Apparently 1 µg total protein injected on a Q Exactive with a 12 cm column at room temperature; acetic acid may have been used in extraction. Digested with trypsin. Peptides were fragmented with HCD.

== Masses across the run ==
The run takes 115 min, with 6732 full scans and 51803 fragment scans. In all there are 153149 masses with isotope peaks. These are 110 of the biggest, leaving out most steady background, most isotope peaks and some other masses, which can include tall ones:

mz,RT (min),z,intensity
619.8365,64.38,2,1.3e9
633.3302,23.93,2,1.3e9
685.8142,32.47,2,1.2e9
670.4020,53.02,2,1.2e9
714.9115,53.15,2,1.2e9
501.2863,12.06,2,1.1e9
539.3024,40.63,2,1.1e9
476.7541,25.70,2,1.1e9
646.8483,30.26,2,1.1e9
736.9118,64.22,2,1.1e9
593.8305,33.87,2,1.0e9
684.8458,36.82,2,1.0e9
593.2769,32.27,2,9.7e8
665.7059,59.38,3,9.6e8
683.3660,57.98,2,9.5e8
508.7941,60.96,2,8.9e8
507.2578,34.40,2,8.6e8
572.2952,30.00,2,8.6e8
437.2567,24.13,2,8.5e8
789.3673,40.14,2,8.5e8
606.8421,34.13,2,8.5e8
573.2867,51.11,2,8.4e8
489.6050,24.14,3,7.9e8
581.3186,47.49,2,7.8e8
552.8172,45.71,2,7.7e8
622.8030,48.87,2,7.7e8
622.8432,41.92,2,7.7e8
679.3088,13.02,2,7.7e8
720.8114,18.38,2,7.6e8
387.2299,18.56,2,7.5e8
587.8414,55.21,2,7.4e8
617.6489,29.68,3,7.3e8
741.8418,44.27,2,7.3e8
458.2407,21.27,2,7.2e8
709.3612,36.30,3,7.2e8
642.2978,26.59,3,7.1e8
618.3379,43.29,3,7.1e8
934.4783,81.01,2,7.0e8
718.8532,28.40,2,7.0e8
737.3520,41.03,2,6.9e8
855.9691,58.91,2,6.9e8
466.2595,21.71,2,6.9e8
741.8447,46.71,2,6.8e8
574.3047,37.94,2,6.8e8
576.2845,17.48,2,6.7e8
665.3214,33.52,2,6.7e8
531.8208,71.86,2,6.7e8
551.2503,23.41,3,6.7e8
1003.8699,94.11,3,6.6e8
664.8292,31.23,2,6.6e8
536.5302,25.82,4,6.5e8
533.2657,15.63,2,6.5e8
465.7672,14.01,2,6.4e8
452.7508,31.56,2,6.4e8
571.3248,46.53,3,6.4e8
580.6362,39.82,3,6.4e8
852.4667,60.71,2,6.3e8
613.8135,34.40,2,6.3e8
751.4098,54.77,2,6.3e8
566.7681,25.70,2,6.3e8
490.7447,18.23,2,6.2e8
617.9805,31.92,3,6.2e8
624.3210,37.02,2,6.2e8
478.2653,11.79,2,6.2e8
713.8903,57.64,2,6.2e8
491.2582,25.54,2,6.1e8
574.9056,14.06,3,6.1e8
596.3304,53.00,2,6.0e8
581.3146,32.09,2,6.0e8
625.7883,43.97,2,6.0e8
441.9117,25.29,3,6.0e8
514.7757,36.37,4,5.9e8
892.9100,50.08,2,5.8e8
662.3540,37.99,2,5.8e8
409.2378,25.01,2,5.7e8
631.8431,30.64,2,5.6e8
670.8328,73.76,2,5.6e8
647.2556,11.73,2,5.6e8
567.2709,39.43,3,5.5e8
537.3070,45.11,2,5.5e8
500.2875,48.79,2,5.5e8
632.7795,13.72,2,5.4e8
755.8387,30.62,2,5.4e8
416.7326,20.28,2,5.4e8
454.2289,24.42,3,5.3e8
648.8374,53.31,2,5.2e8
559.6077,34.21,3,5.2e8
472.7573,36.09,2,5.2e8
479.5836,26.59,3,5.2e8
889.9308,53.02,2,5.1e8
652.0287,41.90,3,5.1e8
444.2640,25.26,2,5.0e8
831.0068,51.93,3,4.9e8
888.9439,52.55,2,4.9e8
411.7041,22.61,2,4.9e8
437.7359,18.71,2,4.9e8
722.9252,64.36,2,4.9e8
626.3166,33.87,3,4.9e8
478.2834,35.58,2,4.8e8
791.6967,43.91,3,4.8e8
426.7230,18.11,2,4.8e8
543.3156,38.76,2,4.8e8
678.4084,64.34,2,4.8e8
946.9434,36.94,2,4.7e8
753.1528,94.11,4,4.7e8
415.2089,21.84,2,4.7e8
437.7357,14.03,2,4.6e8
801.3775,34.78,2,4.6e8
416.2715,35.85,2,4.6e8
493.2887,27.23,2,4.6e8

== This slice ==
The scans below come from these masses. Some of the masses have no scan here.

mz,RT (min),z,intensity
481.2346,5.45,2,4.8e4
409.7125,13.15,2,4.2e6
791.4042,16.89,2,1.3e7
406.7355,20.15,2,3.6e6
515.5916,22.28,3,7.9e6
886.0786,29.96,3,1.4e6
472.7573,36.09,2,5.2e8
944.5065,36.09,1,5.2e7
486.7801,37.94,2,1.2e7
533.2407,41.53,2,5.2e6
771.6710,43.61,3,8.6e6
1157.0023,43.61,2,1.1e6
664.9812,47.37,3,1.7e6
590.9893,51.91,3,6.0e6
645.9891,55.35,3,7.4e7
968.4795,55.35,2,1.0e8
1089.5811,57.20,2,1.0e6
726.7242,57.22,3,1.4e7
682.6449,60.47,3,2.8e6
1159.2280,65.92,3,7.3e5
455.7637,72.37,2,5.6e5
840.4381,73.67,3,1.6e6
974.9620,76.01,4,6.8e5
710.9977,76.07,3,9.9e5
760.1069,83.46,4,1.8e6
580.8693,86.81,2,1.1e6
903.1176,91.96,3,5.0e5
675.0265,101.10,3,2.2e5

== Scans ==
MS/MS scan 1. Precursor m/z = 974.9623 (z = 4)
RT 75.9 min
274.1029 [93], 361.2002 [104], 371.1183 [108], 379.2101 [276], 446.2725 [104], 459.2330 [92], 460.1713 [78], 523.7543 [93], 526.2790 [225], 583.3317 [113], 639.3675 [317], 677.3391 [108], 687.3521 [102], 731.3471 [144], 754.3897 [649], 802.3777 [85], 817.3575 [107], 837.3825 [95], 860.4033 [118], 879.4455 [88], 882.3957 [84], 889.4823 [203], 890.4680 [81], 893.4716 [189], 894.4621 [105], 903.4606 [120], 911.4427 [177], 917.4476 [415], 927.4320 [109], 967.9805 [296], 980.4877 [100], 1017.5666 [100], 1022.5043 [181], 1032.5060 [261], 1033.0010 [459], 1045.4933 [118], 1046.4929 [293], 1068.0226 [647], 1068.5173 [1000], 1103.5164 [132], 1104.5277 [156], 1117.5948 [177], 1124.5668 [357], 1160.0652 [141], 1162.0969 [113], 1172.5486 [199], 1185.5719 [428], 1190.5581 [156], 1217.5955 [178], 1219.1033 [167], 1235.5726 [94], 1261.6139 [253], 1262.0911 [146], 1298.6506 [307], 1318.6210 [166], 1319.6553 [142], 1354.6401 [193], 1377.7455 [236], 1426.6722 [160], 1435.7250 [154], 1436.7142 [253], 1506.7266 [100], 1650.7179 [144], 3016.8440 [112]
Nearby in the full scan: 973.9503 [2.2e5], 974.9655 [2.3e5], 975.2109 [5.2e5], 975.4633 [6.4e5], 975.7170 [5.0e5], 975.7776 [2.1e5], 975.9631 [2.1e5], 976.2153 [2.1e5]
Annotated peaks: 446.2725 = y4; 583.3317 = y5 +H; 893.4716 = y7 +YF; 1022.5043 = y8 +E; 1185.5719 = y9 +Y; 1298.6506 = y10 +L; 1435.7250 = y11 +H; 1506.7266 = y12 +A; 911.4427 = y15²⁺ +NSN; 967.9805 = y16²⁺ +L; 1032.5060 = y17²⁺ +E; 1068.0226 = y18²⁺ +A; 1124.5668 = y19²⁺ +L; 1160.0652 = y20²⁺ +A; 1217.5955 = y21²⁺ +D; 1318.6210 = y23²⁺ +DS; 379.2101 = b3 +HQI; 526.2790 = b4 +F; 639.3675 = b5 +L; 754.3897 = b6 +D; 917.4476 = b7 +Y; 459.2330 = b7²⁺; 1046.4929 = b8 +E; 523.7543 = b8²⁺; 1103.5164 = b9 +G; 1190.5581 = b10 +S; 802.3777 = y13-NH3²⁺; 361.2002 = b3-H2O; 1172.5486 = b10-H2O; 274.1029 = internal EGS; 1033.0010 = y17²⁺ isotope; 1068.5173 = y18²⁺ isotope; 1104.5277 = b9 isotope
Sequence: HQIFLDYEGSADSDALAELNSNAHLYEYFHSLAR, 0.99

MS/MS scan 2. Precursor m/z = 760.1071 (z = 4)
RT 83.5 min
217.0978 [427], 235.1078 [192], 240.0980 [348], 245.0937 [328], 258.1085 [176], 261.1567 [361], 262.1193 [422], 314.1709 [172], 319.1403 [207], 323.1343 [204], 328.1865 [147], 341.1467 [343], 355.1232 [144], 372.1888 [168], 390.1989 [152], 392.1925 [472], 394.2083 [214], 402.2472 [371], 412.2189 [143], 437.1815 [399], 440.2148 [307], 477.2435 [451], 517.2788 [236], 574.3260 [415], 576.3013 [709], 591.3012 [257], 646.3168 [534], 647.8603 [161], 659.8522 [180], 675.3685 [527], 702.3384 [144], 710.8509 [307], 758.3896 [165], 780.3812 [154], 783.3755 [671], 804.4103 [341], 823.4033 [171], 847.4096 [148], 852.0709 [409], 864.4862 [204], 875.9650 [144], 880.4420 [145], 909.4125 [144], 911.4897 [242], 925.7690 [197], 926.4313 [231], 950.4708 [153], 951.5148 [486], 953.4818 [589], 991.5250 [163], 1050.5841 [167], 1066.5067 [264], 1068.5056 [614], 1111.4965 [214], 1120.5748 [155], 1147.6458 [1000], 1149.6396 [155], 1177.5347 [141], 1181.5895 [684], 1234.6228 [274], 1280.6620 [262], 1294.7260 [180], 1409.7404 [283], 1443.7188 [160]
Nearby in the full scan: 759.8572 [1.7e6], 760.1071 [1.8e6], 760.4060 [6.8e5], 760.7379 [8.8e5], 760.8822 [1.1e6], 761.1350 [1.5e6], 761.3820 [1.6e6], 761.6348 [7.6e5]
Annotated peaks: 402.2472 = y3 +LNR; 517.2788 = y4 +D; 646.3168 = y5 +E; 783.3755 = y6 +H; 392.1925 = y6²⁺; 953.4818 = y8 +GL; 477.2435 = y8²⁺; 1068.5056 = y9 +D; 1181.5895 = y10 +L; 591.3012 = y10²⁺; 1280.6620 = y11 +V; 1443.7188 = y12 +Y; 823.4033 = y14²⁺ +MA; 780.3812 = y20³⁺; 852.0709 = y22³⁺ +SQ; 262.1193 = b2 +FN; 319.1403 = b3 +G; 440.2148 = y7-NH3²⁺; 245.0937 = b2-NH3; 328.1865 = internal VLD
Sequence: FNGYSQQDAHELMAYVLDGLHEDLNR selected as M+2, 0.95

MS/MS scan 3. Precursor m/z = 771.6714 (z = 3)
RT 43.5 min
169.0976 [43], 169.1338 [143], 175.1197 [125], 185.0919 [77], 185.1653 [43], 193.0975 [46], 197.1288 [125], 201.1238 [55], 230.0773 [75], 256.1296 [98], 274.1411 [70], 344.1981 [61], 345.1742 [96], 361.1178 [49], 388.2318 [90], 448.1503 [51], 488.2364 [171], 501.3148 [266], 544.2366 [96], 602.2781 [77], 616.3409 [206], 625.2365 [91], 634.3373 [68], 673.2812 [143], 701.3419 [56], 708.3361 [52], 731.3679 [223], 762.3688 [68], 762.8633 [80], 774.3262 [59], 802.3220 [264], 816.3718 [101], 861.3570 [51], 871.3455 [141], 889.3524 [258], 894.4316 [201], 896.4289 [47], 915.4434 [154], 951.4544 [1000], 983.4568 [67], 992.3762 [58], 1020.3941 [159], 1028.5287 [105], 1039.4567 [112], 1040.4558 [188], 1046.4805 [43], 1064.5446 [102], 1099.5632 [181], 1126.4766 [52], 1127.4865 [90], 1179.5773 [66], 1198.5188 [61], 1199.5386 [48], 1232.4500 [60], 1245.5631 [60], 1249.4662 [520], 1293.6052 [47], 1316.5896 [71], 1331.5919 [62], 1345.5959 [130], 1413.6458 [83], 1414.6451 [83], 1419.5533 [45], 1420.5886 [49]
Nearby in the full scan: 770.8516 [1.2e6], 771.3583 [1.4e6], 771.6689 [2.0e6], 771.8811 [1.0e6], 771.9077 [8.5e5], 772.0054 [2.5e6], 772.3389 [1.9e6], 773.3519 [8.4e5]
Annotated peaks: 175.1197 = y1 +R; 388.2318 = y4 +GGV; 501.3148 = y5 +L; 616.3409 = y6 +D; 731.3679 = y7 +D; 894.4316 = y8 +Y; 951.4544 = y9 +G; 1064.5446 = y10 +I; 1293.6052 = y12 +ND; 544.2366 = b4; 673.2812 = b5 +E; 802.3220 = b6 +E; 889.3524 = b7 +S; 1020.3941 = b8 +M; 1249.4662 = b10 +ND; 625.2365 = b10²⁺; 871.3455 = b7-H2O; 1232.4500 = b10-NH3; 774.3262 = a6; 861.3570 = a7; 230.0773 = internal ND; 361.1178 = internal MND; 448.1503 = internal SMND
Sequence: REEEEESMNDIGYDDLGGVR, 0.99

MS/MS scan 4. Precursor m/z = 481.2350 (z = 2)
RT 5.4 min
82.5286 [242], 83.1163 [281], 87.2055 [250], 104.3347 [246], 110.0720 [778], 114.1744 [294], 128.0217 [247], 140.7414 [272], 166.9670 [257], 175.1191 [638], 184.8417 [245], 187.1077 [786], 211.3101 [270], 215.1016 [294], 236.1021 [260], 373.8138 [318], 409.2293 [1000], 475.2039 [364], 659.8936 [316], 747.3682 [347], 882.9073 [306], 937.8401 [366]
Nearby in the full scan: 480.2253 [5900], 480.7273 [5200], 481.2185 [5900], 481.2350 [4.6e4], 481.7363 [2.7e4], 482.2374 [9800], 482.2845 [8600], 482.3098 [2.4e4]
Annotated peaks: 175.1191 = y1 +R; 409.2293 = y3 +PH; 747.3682 = y6 +NSH; 215.1016 = b2 +DV; 187.1077 = a2; 110.0720 = imm(H)
Sequence: DVNSHPHR, 0.80

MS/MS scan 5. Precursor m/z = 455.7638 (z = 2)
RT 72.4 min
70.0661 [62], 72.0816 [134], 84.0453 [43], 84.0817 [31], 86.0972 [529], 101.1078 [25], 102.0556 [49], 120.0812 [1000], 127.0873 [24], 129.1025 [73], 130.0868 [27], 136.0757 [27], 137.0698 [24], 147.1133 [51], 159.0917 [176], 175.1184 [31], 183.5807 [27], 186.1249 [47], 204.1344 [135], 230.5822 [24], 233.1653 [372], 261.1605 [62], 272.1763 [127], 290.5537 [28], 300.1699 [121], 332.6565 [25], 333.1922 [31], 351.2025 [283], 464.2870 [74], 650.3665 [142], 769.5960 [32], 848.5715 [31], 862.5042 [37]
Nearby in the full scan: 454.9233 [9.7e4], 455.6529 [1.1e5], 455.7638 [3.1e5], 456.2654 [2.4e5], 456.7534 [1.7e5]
Annotated peaks: 147.1133 = y1 +K; 204.1344 = y2 +G; 351.2025 = y3 +F; 464.2870 = y4 +I; 650.3665 = y5 +W; 261.1605 = b2 +FI; 129.1025 = y1-H2O; 130.0868 = y1-NH3; 186.1249 = y2-H2O; 333.1922 = y3-H2O; 233.1653 = a2; 272.1763 = internal IW-CO; 300.1699 = internal IW; 84.0817 = imm(K-NH3); 86.0972 = imm(L/I); 101.1078 = imm(K); 120.0812 = imm(F); 159.0917 = imm(W)
Sequence: FIWIFGK, 0.75; or FLWLFGK, 0.20

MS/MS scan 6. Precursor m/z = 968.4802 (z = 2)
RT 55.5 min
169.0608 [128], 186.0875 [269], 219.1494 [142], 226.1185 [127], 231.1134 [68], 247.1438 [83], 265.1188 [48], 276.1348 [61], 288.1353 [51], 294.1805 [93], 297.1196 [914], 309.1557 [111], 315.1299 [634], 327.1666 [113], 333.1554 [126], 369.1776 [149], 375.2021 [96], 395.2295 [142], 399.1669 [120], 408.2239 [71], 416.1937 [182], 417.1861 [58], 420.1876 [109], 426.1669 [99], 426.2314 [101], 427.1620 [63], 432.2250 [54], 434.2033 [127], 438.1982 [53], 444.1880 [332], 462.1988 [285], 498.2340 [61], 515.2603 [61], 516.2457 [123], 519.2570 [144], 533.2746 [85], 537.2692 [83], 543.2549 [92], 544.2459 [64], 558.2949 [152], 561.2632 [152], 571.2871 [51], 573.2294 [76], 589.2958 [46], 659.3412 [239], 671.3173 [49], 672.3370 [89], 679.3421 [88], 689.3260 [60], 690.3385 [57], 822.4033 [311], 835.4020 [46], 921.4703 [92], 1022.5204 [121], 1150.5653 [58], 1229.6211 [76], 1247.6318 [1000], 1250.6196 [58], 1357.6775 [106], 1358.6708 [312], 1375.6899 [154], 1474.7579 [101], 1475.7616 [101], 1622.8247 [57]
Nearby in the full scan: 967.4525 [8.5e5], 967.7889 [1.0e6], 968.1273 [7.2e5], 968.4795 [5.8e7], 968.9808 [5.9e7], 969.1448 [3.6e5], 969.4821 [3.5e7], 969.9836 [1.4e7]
Annotated peaks: 294.1805 = y2 +FK; 395.2295 = y3 +T; 558.2949 = y4 +Y; 659.3412 = y5 +T; 822.4033 = y6 +Y; 921.4703 = y7 +V; 1022.5204 = y8 +T; 1247.6318 = y10 +PQ; 1375.6899 = y11 +Q; 1474.7579 = y12 +V; 315.1299 = b3 +EGQ; 462.1988 = b4 +F; 561.2632 = b5 +V; 689.3260 = b6 +Q; 1229.6211 = y10-H2O; 1357.6775 = y11-H2O; 1358.6708 = y11-NH3; 679.3421 = y11-H2O²⁺; 169.0608 = b2-H2O; 297.1196 = b3-H2O; 444.1880 = b4-H2O; 543.2549 = b5-H2O; 544.2459 = b5-NH3; 671.3173 = b6-H2O; 434.2033 = a4; 533.2746 = a5; 186.0875 = internal GQ; 219.1494 = internal FV-CO; 226.1185 = internal QP; 247.1438 = internal FV; 265.1188 = internal YT; 276.1348 = internal QF; 309.1557 = internal PQT-H2O; 327.1666 = internal PQT; 333.1554 = internal GQF; 375.2021 = internal QFV; 426.2314 = internal PQTV; 432.2250 = internal GQFV; 589.2958 = internal PQTVY; 1475.7616 = y12 isotope
Sequence: EGQFVQPQTVYTYTFK, 0.99

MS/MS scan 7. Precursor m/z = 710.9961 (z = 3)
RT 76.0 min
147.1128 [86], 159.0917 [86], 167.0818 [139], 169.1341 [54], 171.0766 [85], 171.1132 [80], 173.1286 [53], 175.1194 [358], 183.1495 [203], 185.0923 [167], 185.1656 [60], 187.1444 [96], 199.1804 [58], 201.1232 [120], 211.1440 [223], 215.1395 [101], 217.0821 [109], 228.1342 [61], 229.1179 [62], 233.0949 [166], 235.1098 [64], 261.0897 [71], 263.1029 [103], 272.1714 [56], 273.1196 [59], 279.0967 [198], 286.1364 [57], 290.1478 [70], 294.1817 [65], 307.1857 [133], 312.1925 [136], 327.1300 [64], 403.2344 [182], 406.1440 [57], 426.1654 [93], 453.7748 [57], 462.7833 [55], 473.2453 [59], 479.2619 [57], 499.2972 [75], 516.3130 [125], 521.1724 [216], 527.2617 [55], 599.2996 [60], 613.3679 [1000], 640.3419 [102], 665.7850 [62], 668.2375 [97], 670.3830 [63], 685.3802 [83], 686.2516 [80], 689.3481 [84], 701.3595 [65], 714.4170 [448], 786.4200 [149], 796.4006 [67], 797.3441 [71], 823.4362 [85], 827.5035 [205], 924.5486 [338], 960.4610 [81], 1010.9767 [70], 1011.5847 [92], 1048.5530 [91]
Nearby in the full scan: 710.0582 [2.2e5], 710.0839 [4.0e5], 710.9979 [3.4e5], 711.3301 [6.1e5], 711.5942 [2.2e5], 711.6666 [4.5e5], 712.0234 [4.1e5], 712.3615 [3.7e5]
Annotated peaks: 175.1194 = y1 +R; 290.1478 = y2 +D; 403.2344 = y3 +I; 516.3130 = y4 +I; 613.3679 = y5 +P; 307.1857 = y5²⁺; 714.4170 = y6 +T; 827.5035 = y7 +L; 924.5486 = y8 +P; 462.7833 = y8²⁺; 1011.5847 = y9 +S; 261.0897 = b2 +EM; 686.2516 = b5 +YDF; 273.1196 = y2-NH3; 499.2972 = y4-NH3; 453.7748 = y8-H2O²⁺; 406.1440 = b3-H2O; 521.1724 = b4-H2O; 668.2375 = b5-H2O; 233.0949 = a2; 167.0818 = internal SP-H2O; 183.1495 = internal PL-CO; 185.0923 = internal SP; 187.1444 = internal LT-CO; 201.1232 = internal ID-CO; 211.1440 = internal PL; 215.1395 = internal LT; 217.0821 = internal TD; 229.1179 = internal ID; 235.1098 = internal DF-CO; 263.1029 = internal DF; 279.0967 = internal YD; 294.1817 = internal PLT-H2O; 312.1925 = internal PLT; 426.1654 = internal YDF
Sequence: EMYDFMSTDSPLTPIIDR, 0.99

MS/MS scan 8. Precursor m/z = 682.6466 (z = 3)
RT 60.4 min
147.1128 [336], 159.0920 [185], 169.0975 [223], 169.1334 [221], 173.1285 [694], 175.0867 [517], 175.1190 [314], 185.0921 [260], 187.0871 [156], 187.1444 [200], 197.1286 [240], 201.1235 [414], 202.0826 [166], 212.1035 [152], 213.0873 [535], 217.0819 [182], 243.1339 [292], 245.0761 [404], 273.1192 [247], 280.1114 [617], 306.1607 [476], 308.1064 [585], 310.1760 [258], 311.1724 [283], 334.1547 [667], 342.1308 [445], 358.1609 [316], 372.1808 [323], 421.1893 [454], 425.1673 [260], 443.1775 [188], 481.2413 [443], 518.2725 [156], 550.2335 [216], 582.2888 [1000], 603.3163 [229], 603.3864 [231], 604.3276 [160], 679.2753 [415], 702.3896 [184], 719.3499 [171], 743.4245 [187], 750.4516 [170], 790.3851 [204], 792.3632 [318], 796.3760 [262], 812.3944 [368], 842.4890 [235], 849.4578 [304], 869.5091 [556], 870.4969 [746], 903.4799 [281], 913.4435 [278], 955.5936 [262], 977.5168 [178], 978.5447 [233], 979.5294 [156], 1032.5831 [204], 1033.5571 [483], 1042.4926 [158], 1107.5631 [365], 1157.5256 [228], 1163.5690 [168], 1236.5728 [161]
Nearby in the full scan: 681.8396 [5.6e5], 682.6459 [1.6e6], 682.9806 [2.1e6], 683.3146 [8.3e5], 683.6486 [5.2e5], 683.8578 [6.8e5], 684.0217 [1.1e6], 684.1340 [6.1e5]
Annotated peaks: 147.1128 = y1 +K; 310.1760 = y2 +Y; 481.2413 = y4 +GN; 582.2888 = y5 +T; 812.3944 = y7 +MV; 913.4435 = y8 +T; 1042.4926 = y9 +E; 1157.5256 = y10 +D; 308.1064 = b2 +C[Carbamidomethyl]F; 421.1893 = b3 +I; 550.2335 = b4 +E; 679.2753 = b5 +E; 792.3632 = b6 +I; 280.1114 = a2; 273.1192 = internal TGN; 342.1308 = internal PDE; 443.1775 = internal PDET
Sequence: C[Carbamidomethyl]FIEEIPDETMVTGNYK, 0.99

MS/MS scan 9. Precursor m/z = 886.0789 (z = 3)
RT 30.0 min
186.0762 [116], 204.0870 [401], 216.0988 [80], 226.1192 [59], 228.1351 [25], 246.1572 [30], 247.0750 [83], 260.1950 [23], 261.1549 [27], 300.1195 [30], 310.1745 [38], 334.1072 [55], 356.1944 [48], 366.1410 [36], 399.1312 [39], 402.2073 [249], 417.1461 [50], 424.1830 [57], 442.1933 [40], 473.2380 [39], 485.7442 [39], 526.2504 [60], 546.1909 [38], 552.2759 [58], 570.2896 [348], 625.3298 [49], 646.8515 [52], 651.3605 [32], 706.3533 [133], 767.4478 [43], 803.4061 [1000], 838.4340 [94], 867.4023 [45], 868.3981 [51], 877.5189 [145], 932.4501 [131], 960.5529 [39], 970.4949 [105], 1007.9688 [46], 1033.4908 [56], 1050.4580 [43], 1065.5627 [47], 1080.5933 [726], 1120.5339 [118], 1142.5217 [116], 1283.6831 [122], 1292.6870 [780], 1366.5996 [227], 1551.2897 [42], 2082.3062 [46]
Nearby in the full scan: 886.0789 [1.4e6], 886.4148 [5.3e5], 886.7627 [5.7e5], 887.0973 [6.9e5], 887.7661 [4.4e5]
Annotated peaks: 473.2380 = y4; 570.2896 = y5 +P; 970.4949 = y9; 485.7442 = y9²⁺; 1142.5217 = y21²⁺; 552.2759 = y5-H2O; 226.1192 = b3-H2O
Sequence: GVSQPSSPISNHDDYTPTTTPPNDK selected as M+1, 0.60

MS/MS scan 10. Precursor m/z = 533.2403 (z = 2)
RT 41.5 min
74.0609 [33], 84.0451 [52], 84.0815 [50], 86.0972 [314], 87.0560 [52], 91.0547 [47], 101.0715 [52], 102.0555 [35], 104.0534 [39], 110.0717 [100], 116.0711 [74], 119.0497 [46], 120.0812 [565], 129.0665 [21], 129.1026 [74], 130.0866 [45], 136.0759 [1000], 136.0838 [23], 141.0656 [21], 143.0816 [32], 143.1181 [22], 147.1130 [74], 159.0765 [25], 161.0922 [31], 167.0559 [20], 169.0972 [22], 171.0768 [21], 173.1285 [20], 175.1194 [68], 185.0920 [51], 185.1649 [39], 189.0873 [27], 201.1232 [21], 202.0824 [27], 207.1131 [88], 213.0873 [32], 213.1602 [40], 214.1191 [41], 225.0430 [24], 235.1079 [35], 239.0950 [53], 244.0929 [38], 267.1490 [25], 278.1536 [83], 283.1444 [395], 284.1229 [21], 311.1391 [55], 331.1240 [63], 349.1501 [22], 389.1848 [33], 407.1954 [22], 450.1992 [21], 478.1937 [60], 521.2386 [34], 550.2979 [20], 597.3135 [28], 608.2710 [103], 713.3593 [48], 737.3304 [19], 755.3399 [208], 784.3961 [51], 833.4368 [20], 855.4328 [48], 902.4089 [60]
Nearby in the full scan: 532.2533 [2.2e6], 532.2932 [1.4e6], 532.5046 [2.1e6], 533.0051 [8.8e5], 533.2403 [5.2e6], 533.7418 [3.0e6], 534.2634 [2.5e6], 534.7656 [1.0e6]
Annotated peaks: 147.1130 = y1 +K; 278.1536 = y2 +M; 407.1954 = y3 +E; 521.2386 = y4 +N; 608.2710 = y5 +S; 755.3399 = y6 +F; 902.4089 = y7 +F; 311.1391 = b2 +YF; 129.1026 = y1-H2O; 130.0866 = y1-NH3; 389.1848 = y3-H2O; 737.3304 = y6-H2O; 283.1444 = a2; 202.0824 = internal SN; 207.1131 = internal FS-CO; 235.1079 = internal FS; 244.0929 = internal NE; 331.1240 = internal SNE; 349.1501 = internal FSN; 478.1937 = internal FSNE; 84.0451 = imm(E-H2O); 84.0815 = imm(K-NH3); 87.0560 = imm(N); 102.0555 = imm(E); 104.0534 = imm(M); 120.0812 = imm(F); 136.0759 = imm(Y)
Sequence: YFFSNEMK, 0.99

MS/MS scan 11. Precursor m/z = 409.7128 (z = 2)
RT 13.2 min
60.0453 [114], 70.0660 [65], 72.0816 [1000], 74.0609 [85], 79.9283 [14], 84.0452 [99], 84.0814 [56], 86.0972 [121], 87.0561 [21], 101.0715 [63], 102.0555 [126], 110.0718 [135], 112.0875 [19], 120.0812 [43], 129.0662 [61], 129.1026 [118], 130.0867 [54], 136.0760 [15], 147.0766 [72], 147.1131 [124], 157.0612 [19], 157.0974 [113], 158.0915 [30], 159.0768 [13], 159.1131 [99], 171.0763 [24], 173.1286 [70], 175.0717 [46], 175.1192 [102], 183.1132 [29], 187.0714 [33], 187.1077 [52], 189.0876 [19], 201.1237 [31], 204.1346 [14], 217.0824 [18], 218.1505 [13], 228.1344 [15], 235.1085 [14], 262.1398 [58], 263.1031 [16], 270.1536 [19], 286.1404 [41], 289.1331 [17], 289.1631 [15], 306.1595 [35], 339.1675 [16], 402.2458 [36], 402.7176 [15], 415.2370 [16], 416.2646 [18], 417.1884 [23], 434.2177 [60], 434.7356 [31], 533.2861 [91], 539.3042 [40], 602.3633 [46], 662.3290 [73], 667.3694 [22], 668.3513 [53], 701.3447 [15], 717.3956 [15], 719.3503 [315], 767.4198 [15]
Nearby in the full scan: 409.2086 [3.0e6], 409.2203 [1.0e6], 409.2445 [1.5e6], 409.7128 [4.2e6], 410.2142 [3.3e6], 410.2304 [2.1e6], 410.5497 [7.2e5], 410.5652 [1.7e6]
Annotated peaks: 175.1192 = y1 +R; 306.1595 = y2 +M; 434.2177 = y3 +Q; 533.2861 = y4 +V; 662.3290 = y5 +E; 719.3503 = y6 +G; 157.0974 = b2 +VG; 286.1404 = b3 +E; 158.0915 = y1-NH3; 289.1331 = y2-NH3; 417.1884 = y3-NH3; 701.3447 = y6-H2O; 129.1026 = a2; 159.0768 = internal GE-CO; 187.0714 = internal GE; 228.1344 = internal VQ; 72.0816 = imm(V); 84.0452 = imm(E-H2O); 101.0715 = imm(Q); 102.0555 = imm(E); 112.0875 = imm(R-NH3)
Sequence: VGEVQMR, 0.99

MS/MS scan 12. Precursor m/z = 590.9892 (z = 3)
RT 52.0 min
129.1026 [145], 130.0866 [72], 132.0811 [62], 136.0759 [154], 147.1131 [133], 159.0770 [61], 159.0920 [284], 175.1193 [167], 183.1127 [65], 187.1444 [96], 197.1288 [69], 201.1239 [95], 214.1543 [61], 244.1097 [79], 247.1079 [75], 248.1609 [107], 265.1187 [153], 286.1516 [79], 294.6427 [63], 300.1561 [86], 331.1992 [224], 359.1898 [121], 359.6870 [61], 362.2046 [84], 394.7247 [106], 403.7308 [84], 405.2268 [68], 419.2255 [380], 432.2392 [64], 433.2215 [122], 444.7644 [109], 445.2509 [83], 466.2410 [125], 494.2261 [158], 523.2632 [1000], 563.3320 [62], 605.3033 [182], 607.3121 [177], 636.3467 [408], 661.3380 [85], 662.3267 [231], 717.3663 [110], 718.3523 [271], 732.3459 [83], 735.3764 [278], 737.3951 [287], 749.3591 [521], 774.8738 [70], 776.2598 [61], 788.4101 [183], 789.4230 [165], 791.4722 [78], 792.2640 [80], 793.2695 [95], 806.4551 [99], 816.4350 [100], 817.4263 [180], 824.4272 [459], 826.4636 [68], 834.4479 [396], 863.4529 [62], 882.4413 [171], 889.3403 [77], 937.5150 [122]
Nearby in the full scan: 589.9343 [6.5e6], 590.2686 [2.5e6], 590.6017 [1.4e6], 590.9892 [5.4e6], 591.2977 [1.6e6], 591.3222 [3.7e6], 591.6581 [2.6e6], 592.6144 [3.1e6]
Annotated peaks: 175.1193 = y1 +R; 466.2410 = y3 +YQ; 523.2632 = y4 +G; 636.3467 = y5 +I; 737.3951 = y6 +T; 824.4272 = y7 +S; 937.5150 = y8 +L; 563.3320 = b5; 735.3764 = b7 +DG; 834.4479 = b8 +V; 286.1516 = y2-NH3; 432.2392 = b4-H2O; 433.2215 = b4-NH3; 661.3380 = b6-NH3; 717.3663 = b7-H2O; 718.3523 = b7-NH3; 359.1898 = b7-H2O²⁺; 816.4350 = b8-H2O; 817.4263 = b8-NH3; 214.1543 = a2; 806.4551 = a8; 183.1127 = internal LS-H2O; 201.1239 = internal LS; 136.0759 = imm(Y)
Sequence: QLAHIDGVLSTIGYQR, 0.99

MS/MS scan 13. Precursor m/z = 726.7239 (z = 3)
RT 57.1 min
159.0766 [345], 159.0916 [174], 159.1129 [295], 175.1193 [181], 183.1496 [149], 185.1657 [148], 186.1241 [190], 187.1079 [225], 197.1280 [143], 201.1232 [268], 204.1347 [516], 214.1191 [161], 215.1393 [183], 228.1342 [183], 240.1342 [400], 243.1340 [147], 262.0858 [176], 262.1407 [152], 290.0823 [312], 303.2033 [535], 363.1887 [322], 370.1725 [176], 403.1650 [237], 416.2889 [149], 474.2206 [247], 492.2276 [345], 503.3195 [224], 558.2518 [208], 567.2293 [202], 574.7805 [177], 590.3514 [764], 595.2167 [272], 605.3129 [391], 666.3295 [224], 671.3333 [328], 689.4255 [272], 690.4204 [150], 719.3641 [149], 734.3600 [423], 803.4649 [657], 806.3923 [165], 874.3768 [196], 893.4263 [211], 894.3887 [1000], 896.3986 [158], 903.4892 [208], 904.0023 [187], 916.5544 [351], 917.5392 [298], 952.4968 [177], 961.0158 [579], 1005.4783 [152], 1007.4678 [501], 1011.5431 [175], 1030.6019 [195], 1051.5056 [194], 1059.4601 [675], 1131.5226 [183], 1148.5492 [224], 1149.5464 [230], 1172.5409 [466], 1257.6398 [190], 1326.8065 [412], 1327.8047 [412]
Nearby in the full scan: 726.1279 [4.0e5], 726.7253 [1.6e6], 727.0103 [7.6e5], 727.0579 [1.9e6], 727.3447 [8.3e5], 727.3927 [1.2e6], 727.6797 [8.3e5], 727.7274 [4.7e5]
Annotated peaks: 204.1347 = y2 +GK; 303.2033 = y3 +V; 416.2889 = y4 +I; 503.3195 = y5 +S; 590.3514 = y6 +S; 689.4255 = y7 +V; 803.4649 = y8 +N; 916.5544 = y9 +I; 1326.8065 = y13; 903.4892 = y17²⁺; 961.0158 = y18²⁺ +D; 159.0766 = b2 +AS; 1149.5464 = b11; 186.1241 = y2-H2O; 187.1079 = y2-NH3; 952.4968 = y18-NH3²⁺; 240.1342 = b3-H2O; 1131.5226 = b11-H2O; 1327.8047 = y13 isotope
Sequence: ASVDNNNHPLSIINVSSIVGK, 0.99
Further peaks fit a co-eluting peptide: KEGDQLSEGDLLC[Carbamidomethyl]EIETDK (3+, m/z 727.01): 262.1407 = y2; 363.1887 = y3; 558.2518 = b5; 605.3129 = y5; 671.3333 = b6; 734.3600 = y6; 894.3887 = y7; 1007.4678 = y8; 1059.4601 = b10; 1172.5409 = b11

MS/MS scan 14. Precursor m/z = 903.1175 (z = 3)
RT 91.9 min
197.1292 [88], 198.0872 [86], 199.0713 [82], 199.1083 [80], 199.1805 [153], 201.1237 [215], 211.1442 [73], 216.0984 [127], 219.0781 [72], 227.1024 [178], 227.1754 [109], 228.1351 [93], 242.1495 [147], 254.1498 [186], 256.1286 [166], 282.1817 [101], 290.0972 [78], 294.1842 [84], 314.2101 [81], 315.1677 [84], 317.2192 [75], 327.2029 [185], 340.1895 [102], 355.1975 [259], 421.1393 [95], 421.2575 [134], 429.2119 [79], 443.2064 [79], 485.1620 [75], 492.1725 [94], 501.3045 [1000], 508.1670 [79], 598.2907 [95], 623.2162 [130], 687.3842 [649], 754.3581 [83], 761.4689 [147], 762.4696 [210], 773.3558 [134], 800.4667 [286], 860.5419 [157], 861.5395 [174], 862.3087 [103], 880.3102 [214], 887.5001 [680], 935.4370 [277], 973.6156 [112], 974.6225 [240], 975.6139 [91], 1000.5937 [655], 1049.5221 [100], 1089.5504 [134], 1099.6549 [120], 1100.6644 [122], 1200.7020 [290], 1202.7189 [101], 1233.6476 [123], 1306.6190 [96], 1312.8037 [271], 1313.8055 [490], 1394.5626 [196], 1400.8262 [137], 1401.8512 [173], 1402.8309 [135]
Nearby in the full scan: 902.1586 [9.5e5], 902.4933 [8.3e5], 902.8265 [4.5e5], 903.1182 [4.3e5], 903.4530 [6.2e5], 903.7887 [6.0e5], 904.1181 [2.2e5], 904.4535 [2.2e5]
Annotated peaks: 317.2192 = y3 +AVK; 501.3045 = y5 +PS; 687.3842 = y6 +W; 800.4667 = y7 +L; 887.5001 = y8 +S; 1000.5937 = y9 +I; 1099.6549 = y10 +V; 1200.7020 = y11 +T; 219.0781 = b2 +MS; 421.1393 = b4 +SD; 623.2162 = b6 +MA; 880.3102 = b8 +QE; 1394.5626 = b13; 242.1495 = y5-H2O²⁺; 862.3087 = b8-H2O; 201.1237 = internal TV; 256.1286 = internal PSA; 290.0972 = internal SSD; 314.2101 = internal ITV; 355.1975 = internal PSAV; 1100.6644 = y10 isotope
Sequence: MSSDMAQELQDTGITVISLWPSAVK, 0.99
Further peaks fit a co-eluting peptide: LTHFSADYLQQSPELLVNLLFVR (3+, m/z 901.83): 421.2575 = y3; 761.4689 = y6; 860.5419 = y7; 973.6156 = y8; 1312.8037 = y11

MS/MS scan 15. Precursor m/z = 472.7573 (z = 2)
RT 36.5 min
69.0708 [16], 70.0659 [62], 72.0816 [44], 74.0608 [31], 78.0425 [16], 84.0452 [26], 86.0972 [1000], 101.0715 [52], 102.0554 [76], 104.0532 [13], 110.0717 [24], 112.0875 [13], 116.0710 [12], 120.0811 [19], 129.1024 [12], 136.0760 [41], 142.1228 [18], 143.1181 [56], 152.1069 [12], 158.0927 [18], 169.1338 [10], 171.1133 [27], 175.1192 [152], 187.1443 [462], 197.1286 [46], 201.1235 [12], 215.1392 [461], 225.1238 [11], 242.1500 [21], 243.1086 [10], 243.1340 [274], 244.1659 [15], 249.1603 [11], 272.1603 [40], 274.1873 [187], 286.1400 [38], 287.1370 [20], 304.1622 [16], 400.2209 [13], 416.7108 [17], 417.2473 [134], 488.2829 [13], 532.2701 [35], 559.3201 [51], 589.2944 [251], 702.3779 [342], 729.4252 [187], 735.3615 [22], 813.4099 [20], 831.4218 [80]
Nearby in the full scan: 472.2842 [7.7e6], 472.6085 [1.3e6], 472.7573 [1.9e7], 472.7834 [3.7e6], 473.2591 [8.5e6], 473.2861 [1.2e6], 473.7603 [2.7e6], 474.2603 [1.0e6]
Annotated peaks: 175.1192 = y1 +R; 304.1622 = y2 +E; 417.2473 = y3 +I; 532.2701 = y4 +D; 589.2944 = y5 +G; 702.3779 = y6 +I; 831.4218 = y7 +E; 243.1340 = b2 +LE; 158.0927 = y1-NH3; 287.1370 = y2-NH3; 400.2209 = y3-NH3; 813.4099 = y7-H2O; 225.1238 = b2-H2O; 215.1392 = a2; 143.1181 = internal IG-CO; 171.1133 = internal IG; 286.1400 = internal IGD; 84.0452 = imm(E-H2O); 86.0972 = imm(L/I); 102.0554 = imm(E); 112.0875 = imm(R-NH3)
Sequence: LEIGDIER, 0.99

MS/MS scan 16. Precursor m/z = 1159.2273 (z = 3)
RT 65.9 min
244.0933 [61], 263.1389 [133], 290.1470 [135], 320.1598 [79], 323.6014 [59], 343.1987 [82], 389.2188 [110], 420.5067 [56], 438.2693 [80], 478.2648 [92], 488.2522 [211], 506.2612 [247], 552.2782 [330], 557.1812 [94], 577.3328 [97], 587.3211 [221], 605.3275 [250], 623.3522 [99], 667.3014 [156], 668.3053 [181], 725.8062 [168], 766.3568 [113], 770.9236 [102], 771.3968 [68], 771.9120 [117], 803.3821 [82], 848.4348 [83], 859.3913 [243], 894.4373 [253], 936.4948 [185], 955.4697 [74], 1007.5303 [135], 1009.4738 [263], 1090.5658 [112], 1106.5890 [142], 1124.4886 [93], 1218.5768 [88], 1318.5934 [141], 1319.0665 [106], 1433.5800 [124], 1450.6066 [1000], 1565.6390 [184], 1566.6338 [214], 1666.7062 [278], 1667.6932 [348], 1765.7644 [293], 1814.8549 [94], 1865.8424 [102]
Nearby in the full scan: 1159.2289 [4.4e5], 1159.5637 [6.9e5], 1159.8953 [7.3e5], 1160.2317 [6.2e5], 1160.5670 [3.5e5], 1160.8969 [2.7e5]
Annotated peaks: 290.1470 = y2 +DR; 389.2188 = y3 +V; 552.2782 = y4 +Y; 667.3014 = y5 +D; 894.4373 = y7 +QV; 1009.4738 = y8 +D; 1124.4886 = y9 +D; 1450.6066 = y12 +PND; 725.8062 = y12²⁺; 1565.6390 = y13 +D; 1666.7062 = y14 +T; 1765.7644 = y15 +V; 263.1389 = b2 +YV; 320.1598 = b3 +G; 506.2612 = b5 +SV; 605.3275 = b6 +V; 1433.5800 = y12-NH3; 488.2522 = b5-H2O; 587.3211 = b6-H2O; 478.2648 = a5; 577.3328 = a6; 244.0933 = internal DQ; 343.1987 = internal VGSV; 438.2693 = internal PILN; 557.1812 = internal PNDDD; 623.3522 = internal PILNNA; 1566.6338 = y13 isotope
Sequence: YVGSVVPILNNAQNAAVVTDPNDDDQVDYVDR, 0.90

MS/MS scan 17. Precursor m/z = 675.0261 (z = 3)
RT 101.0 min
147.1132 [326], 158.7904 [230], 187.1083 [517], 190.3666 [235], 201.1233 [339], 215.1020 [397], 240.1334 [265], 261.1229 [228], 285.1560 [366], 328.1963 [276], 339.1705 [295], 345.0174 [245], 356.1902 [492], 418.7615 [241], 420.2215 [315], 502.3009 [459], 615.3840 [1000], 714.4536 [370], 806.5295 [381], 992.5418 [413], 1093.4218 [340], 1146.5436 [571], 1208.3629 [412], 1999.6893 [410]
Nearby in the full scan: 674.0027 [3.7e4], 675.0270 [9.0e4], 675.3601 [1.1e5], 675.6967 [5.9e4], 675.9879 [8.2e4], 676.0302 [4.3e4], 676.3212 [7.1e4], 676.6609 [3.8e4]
Annotated peaks: 147.1132 = y1 +K; 502.3009 = y4 +NQL; 615.3840 = y5 +L; 714.4536 = y6 +V; 992.5418 = y8 +DY; 261.1229 = b2 +YP; 1146.5436 = b10; 285.1560 = internal LNG
Sequence: YPLELNGMLDYVLNQLK, 0.90

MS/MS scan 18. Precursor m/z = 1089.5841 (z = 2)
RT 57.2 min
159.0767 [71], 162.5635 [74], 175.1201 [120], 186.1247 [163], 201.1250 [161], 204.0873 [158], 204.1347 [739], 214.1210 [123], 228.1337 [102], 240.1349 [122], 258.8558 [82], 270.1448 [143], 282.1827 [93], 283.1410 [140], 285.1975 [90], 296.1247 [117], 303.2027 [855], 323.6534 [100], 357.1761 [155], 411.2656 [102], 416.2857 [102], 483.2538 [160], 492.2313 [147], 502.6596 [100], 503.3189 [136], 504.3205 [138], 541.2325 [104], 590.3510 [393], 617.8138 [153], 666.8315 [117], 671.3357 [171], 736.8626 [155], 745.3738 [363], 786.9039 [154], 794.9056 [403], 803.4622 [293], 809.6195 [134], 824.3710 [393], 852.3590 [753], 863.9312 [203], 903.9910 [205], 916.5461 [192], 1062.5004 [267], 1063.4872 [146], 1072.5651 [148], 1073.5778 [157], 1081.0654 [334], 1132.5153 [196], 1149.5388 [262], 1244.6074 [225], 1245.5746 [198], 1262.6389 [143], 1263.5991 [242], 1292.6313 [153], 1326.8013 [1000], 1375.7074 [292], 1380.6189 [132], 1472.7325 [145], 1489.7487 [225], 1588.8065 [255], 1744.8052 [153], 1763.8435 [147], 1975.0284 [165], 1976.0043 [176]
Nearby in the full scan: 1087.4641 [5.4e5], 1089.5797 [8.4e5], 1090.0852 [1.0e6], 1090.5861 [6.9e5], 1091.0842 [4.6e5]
The same neutral mass as scan 13, in a different charge state and at about the same time. The peaks in common include scan 13's y2, y3, y4, y5, y6, y8, y9 and y13.
Annotated peaks: 204.1347 = y2 +GK; 303.2027 = y3 +V; 416.2857 = y4 +I; 503.3189 = y5 +S; 590.3510 = y6 +S; 803.4622 = y8 +NV; 916.5461 = y9 +I; 1326.8013 = y13; 159.0767 = b2 +AS; 852.3590 = b8; 1062.5004 = b10 +PL; 1149.5388 = b11 +S; 1375.7074 = b13 +II; 1489.7487 = b14 +N; 745.3738 = b14²⁺; 1588.8065 = b15 +V; 794.9056 = b15²⁺; 1975.0284 = b19; 186.1247 = y2-H2O; 240.1349 = b3-H2O; 1244.6074 = b12-H2O; 736.8626 = b14-NH3²⁺; 1081.0654 = prec-NH3²⁺; 201.1250 = internal LS; 228.1337 = internal IN
Sequence: ASVDNNNHPLSIINVSSIVGK, 0.99

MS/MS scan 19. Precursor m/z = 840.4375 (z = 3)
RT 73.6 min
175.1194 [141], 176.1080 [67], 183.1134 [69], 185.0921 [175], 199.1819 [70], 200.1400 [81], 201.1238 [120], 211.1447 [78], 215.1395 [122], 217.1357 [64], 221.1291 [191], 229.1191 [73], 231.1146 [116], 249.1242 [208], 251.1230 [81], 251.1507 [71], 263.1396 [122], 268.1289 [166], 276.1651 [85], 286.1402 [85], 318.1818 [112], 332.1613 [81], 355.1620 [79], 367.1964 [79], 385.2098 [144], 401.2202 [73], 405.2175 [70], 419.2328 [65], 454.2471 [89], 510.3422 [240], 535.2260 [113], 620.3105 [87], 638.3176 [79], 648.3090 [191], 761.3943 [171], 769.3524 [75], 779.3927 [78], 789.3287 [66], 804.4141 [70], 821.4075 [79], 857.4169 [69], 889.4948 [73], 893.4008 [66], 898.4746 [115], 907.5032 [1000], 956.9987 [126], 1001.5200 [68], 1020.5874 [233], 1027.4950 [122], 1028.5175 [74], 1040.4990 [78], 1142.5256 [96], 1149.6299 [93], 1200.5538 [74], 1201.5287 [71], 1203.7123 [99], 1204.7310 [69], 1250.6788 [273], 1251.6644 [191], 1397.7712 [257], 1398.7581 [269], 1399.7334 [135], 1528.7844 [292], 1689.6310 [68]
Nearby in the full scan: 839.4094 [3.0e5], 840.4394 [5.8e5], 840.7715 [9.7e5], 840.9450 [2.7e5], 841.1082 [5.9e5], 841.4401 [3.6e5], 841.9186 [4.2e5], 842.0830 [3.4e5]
Annotated peaks: 510.3422 = y4; 907.5032 = y8; 1020.5874 = y9 +L; 1149.6299 = y10 +E; 1250.6788 = y11 +T; 1528.7844 = y13 +MF; 956.9987 = y17²⁺; 318.1818 = b3 +GIF; 419.2328 = b4 +T; 889.4948 = y8-H2O; 401.2202 = b4-H2O; 268.1289 = internal TSP-H2O; 286.1402 = internal TSP; 385.2098 = internal PSTV; 535.2260 = internal PNADH; 648.3090 = internal PNADHL
Sequence: GIFTTSPSTVMFTELPNADHLLK, 0.90

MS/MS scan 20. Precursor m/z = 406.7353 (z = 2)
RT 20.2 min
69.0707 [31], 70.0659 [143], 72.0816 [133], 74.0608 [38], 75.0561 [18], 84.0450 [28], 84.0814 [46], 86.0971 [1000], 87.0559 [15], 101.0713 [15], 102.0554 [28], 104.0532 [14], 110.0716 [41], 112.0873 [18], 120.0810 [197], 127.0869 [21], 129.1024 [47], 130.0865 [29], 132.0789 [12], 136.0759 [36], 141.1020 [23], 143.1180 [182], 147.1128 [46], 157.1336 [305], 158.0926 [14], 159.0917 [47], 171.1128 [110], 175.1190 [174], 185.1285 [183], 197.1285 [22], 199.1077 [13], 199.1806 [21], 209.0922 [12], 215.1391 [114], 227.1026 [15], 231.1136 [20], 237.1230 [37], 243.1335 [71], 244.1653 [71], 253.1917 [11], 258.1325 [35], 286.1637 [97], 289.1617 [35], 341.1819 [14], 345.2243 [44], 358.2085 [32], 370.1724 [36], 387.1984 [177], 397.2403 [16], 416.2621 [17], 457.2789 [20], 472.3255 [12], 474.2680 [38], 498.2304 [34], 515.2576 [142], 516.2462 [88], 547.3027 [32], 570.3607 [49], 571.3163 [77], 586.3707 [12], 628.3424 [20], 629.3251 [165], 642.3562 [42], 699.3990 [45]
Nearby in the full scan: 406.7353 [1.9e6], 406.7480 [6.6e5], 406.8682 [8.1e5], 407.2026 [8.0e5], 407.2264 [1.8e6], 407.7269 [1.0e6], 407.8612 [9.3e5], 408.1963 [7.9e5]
Annotated peaks: 175.1190 = y1 +R; 345.2243 = y3 +GI; 474.2680 = y4 +E; 571.3163 = y5 +P; 286.1637 = y5²⁺; 642.3562 = y6 +A; 171.1128 = b2 +GI; 158.0926 = y1-NH3; 143.1180 = a2; 157.1336 = internal IA-CO; 185.1285 = internal IA; 199.1077 = internal PE-CO; 209.0922 = internal PE-H2O; 227.1026 = internal PE; 70.0659 = imm(P); 84.0450 = imm(E-H2O); 86.0971 = imm(L/I); 102.0554 = imm(E); 112.0873 = imm(R-NH3)
Sequence: GIAPEGIR, 0.98

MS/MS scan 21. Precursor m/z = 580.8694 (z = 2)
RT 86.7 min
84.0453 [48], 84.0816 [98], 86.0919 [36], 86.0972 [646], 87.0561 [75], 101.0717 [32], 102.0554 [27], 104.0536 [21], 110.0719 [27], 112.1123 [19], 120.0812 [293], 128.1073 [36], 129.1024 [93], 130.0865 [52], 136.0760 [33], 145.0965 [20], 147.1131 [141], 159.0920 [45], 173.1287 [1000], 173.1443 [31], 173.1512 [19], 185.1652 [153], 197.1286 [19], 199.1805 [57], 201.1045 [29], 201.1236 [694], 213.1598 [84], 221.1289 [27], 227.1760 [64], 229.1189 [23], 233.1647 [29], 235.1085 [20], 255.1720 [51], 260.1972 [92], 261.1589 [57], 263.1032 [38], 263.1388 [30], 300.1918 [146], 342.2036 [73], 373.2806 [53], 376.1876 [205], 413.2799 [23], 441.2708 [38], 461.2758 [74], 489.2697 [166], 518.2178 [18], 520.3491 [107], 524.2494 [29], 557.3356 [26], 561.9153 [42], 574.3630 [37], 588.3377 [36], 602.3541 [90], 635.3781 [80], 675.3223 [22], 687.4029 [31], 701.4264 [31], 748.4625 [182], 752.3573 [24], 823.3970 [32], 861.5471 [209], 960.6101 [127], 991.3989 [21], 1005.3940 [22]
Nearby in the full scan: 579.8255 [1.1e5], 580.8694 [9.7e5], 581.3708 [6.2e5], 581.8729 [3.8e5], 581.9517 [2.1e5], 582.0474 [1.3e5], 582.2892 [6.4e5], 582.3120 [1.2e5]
Annotated peaks: 147.1131 = y1 +K; 260.1972 = y2 +I; 373.2806 = y3 +L; 520.3491 = y4 +F; 635.3781 = y5 +D; 748.4625 = y6 +L; 861.5471 = y7 +L; 960.6101 = y8 +V; 201.1236 = b2 +SL; 300.1918 = b3 +V; 413.2799 = b4 +L; 129.1024 = y1-H2O; 130.0865 = y1-NH3; 173.1287 = a2; 185.1652 = internal LV-CO; 199.1805 = internal LL-CO; 213.1598 = internal LV; 227.1760 = internal LL; 229.1189 = internal LD; 233.1647 = internal FL-CO; 235.1085 = internal DF-CO; 261.1589 = internal FL; 263.1032 = internal DF; 342.2036 = internal LLD; 376.1876 = internal LDF; 441.2708 = internal VLLD; 489.2697 = internal LLDF; 84.0816 = imm(K-NH3); 86.0972 = imm(L/I); 120.0812 = imm(F)
Sequence: SLVLLDFLIK, 0.99

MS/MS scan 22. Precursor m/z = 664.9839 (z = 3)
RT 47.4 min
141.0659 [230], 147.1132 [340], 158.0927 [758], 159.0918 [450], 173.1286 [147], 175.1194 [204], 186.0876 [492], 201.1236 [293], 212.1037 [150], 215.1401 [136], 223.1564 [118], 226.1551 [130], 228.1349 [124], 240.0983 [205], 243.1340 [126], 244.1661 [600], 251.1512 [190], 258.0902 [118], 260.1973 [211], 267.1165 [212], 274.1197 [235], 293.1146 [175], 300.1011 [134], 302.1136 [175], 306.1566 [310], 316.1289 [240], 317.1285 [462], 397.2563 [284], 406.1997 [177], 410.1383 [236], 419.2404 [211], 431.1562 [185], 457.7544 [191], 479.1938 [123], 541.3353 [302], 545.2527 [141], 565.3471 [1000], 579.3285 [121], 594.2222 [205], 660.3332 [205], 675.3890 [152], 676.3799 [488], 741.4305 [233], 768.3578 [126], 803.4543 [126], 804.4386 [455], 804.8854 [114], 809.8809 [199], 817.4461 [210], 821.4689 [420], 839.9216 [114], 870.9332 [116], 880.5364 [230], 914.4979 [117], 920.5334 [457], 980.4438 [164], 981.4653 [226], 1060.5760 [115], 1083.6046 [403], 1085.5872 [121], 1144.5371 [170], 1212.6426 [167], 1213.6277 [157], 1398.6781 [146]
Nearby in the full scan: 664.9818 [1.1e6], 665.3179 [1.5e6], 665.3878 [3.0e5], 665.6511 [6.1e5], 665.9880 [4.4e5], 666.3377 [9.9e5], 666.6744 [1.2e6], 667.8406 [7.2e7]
Annotated peaks: 147.1132 = y1 +K; 260.1973 = y2 +I; 397.2563 = y3 +H; 565.3471 = y5 +PA; 821.4689 = y7 +QQ; 920.5334 = y8 +V; 1083.6046 = y9 +Y; 1212.6426 = y10 +E; 186.0876 = b2 +NA; 317.1285 = b3 +M; 676.3799 = y6-NH3; 804.4386 = y7-NH3; 300.1011 = b3-NH3; 158.0927 = a2; 223.1564 = internal HI-CO; 228.1349 = internal VQ; 251.1512 = internal HI; 274.1197 = internal DW-CO; 293.1146 = internal EY; 302.1136 = internal DW; 306.1566 = internal PAH; 316.1289 = internal WE; 410.1383 = internal MYD; 419.2404 = internal PAHI; 431.1562 = internal DWE; 479.1938 = internal WEY; 594.2222 = internal YDWE; 159.0918 = imm(W)
Sequence: NAMYDWEYVQQPAHIK, 0.99

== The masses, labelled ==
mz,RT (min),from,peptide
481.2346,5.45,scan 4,DVNSHPHR (uncertain)
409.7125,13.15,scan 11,VGEVQMR
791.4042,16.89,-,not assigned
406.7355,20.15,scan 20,GIAPEGIR
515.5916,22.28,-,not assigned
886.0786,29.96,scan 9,GVSQPSSPISNHDDYTPTTTPPNDK selected as M+1 (uncertain)
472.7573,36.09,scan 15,LEIGDIER
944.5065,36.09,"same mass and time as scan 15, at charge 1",LEIGDIER
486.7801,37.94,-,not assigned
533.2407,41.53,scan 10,YFFSNEMK
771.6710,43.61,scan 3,REEEEESMNDIGYDDLGGVR
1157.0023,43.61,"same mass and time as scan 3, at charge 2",REEEEESMNDIGYDDLGGVR
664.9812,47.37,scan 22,NAMYDWEYVQQPAHIK
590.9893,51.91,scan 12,QLAHIDGVLSTIGYQR
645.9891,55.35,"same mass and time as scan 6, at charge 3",EGQFVQPQTVYTYTFK
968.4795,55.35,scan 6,EGQFVQPQTVYTYTFK
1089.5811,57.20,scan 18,ASVDNNNHPLSIINVSSIVGK
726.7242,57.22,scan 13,ASVDNNNHPLSIINVSSIVGK
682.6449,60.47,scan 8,C[Carbamidomethyl]FIEEIPDETMVTGNYK
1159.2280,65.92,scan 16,YVGSVVPILNNAQNAAVVTDPNDDDQVDYVDR
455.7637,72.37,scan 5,FIWIFGK (I or L uncertain)
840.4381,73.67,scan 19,GIFTTSPSTVMFTELPNADHLLK
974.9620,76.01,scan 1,HQIFLDYEGSADSDALAELNSNAHLYEYFHSLAR
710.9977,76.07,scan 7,EMYDFMSTDSPLTPIIDR
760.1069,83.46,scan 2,FNGYSQQDAHELMAYVLDGLHEDLNR selected as M+2
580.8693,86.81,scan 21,SLVLLDFLIK
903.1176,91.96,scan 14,MSSDMAQELQDTGITVISLWPSAVK
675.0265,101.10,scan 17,YPLELNGMLDYVLNQLK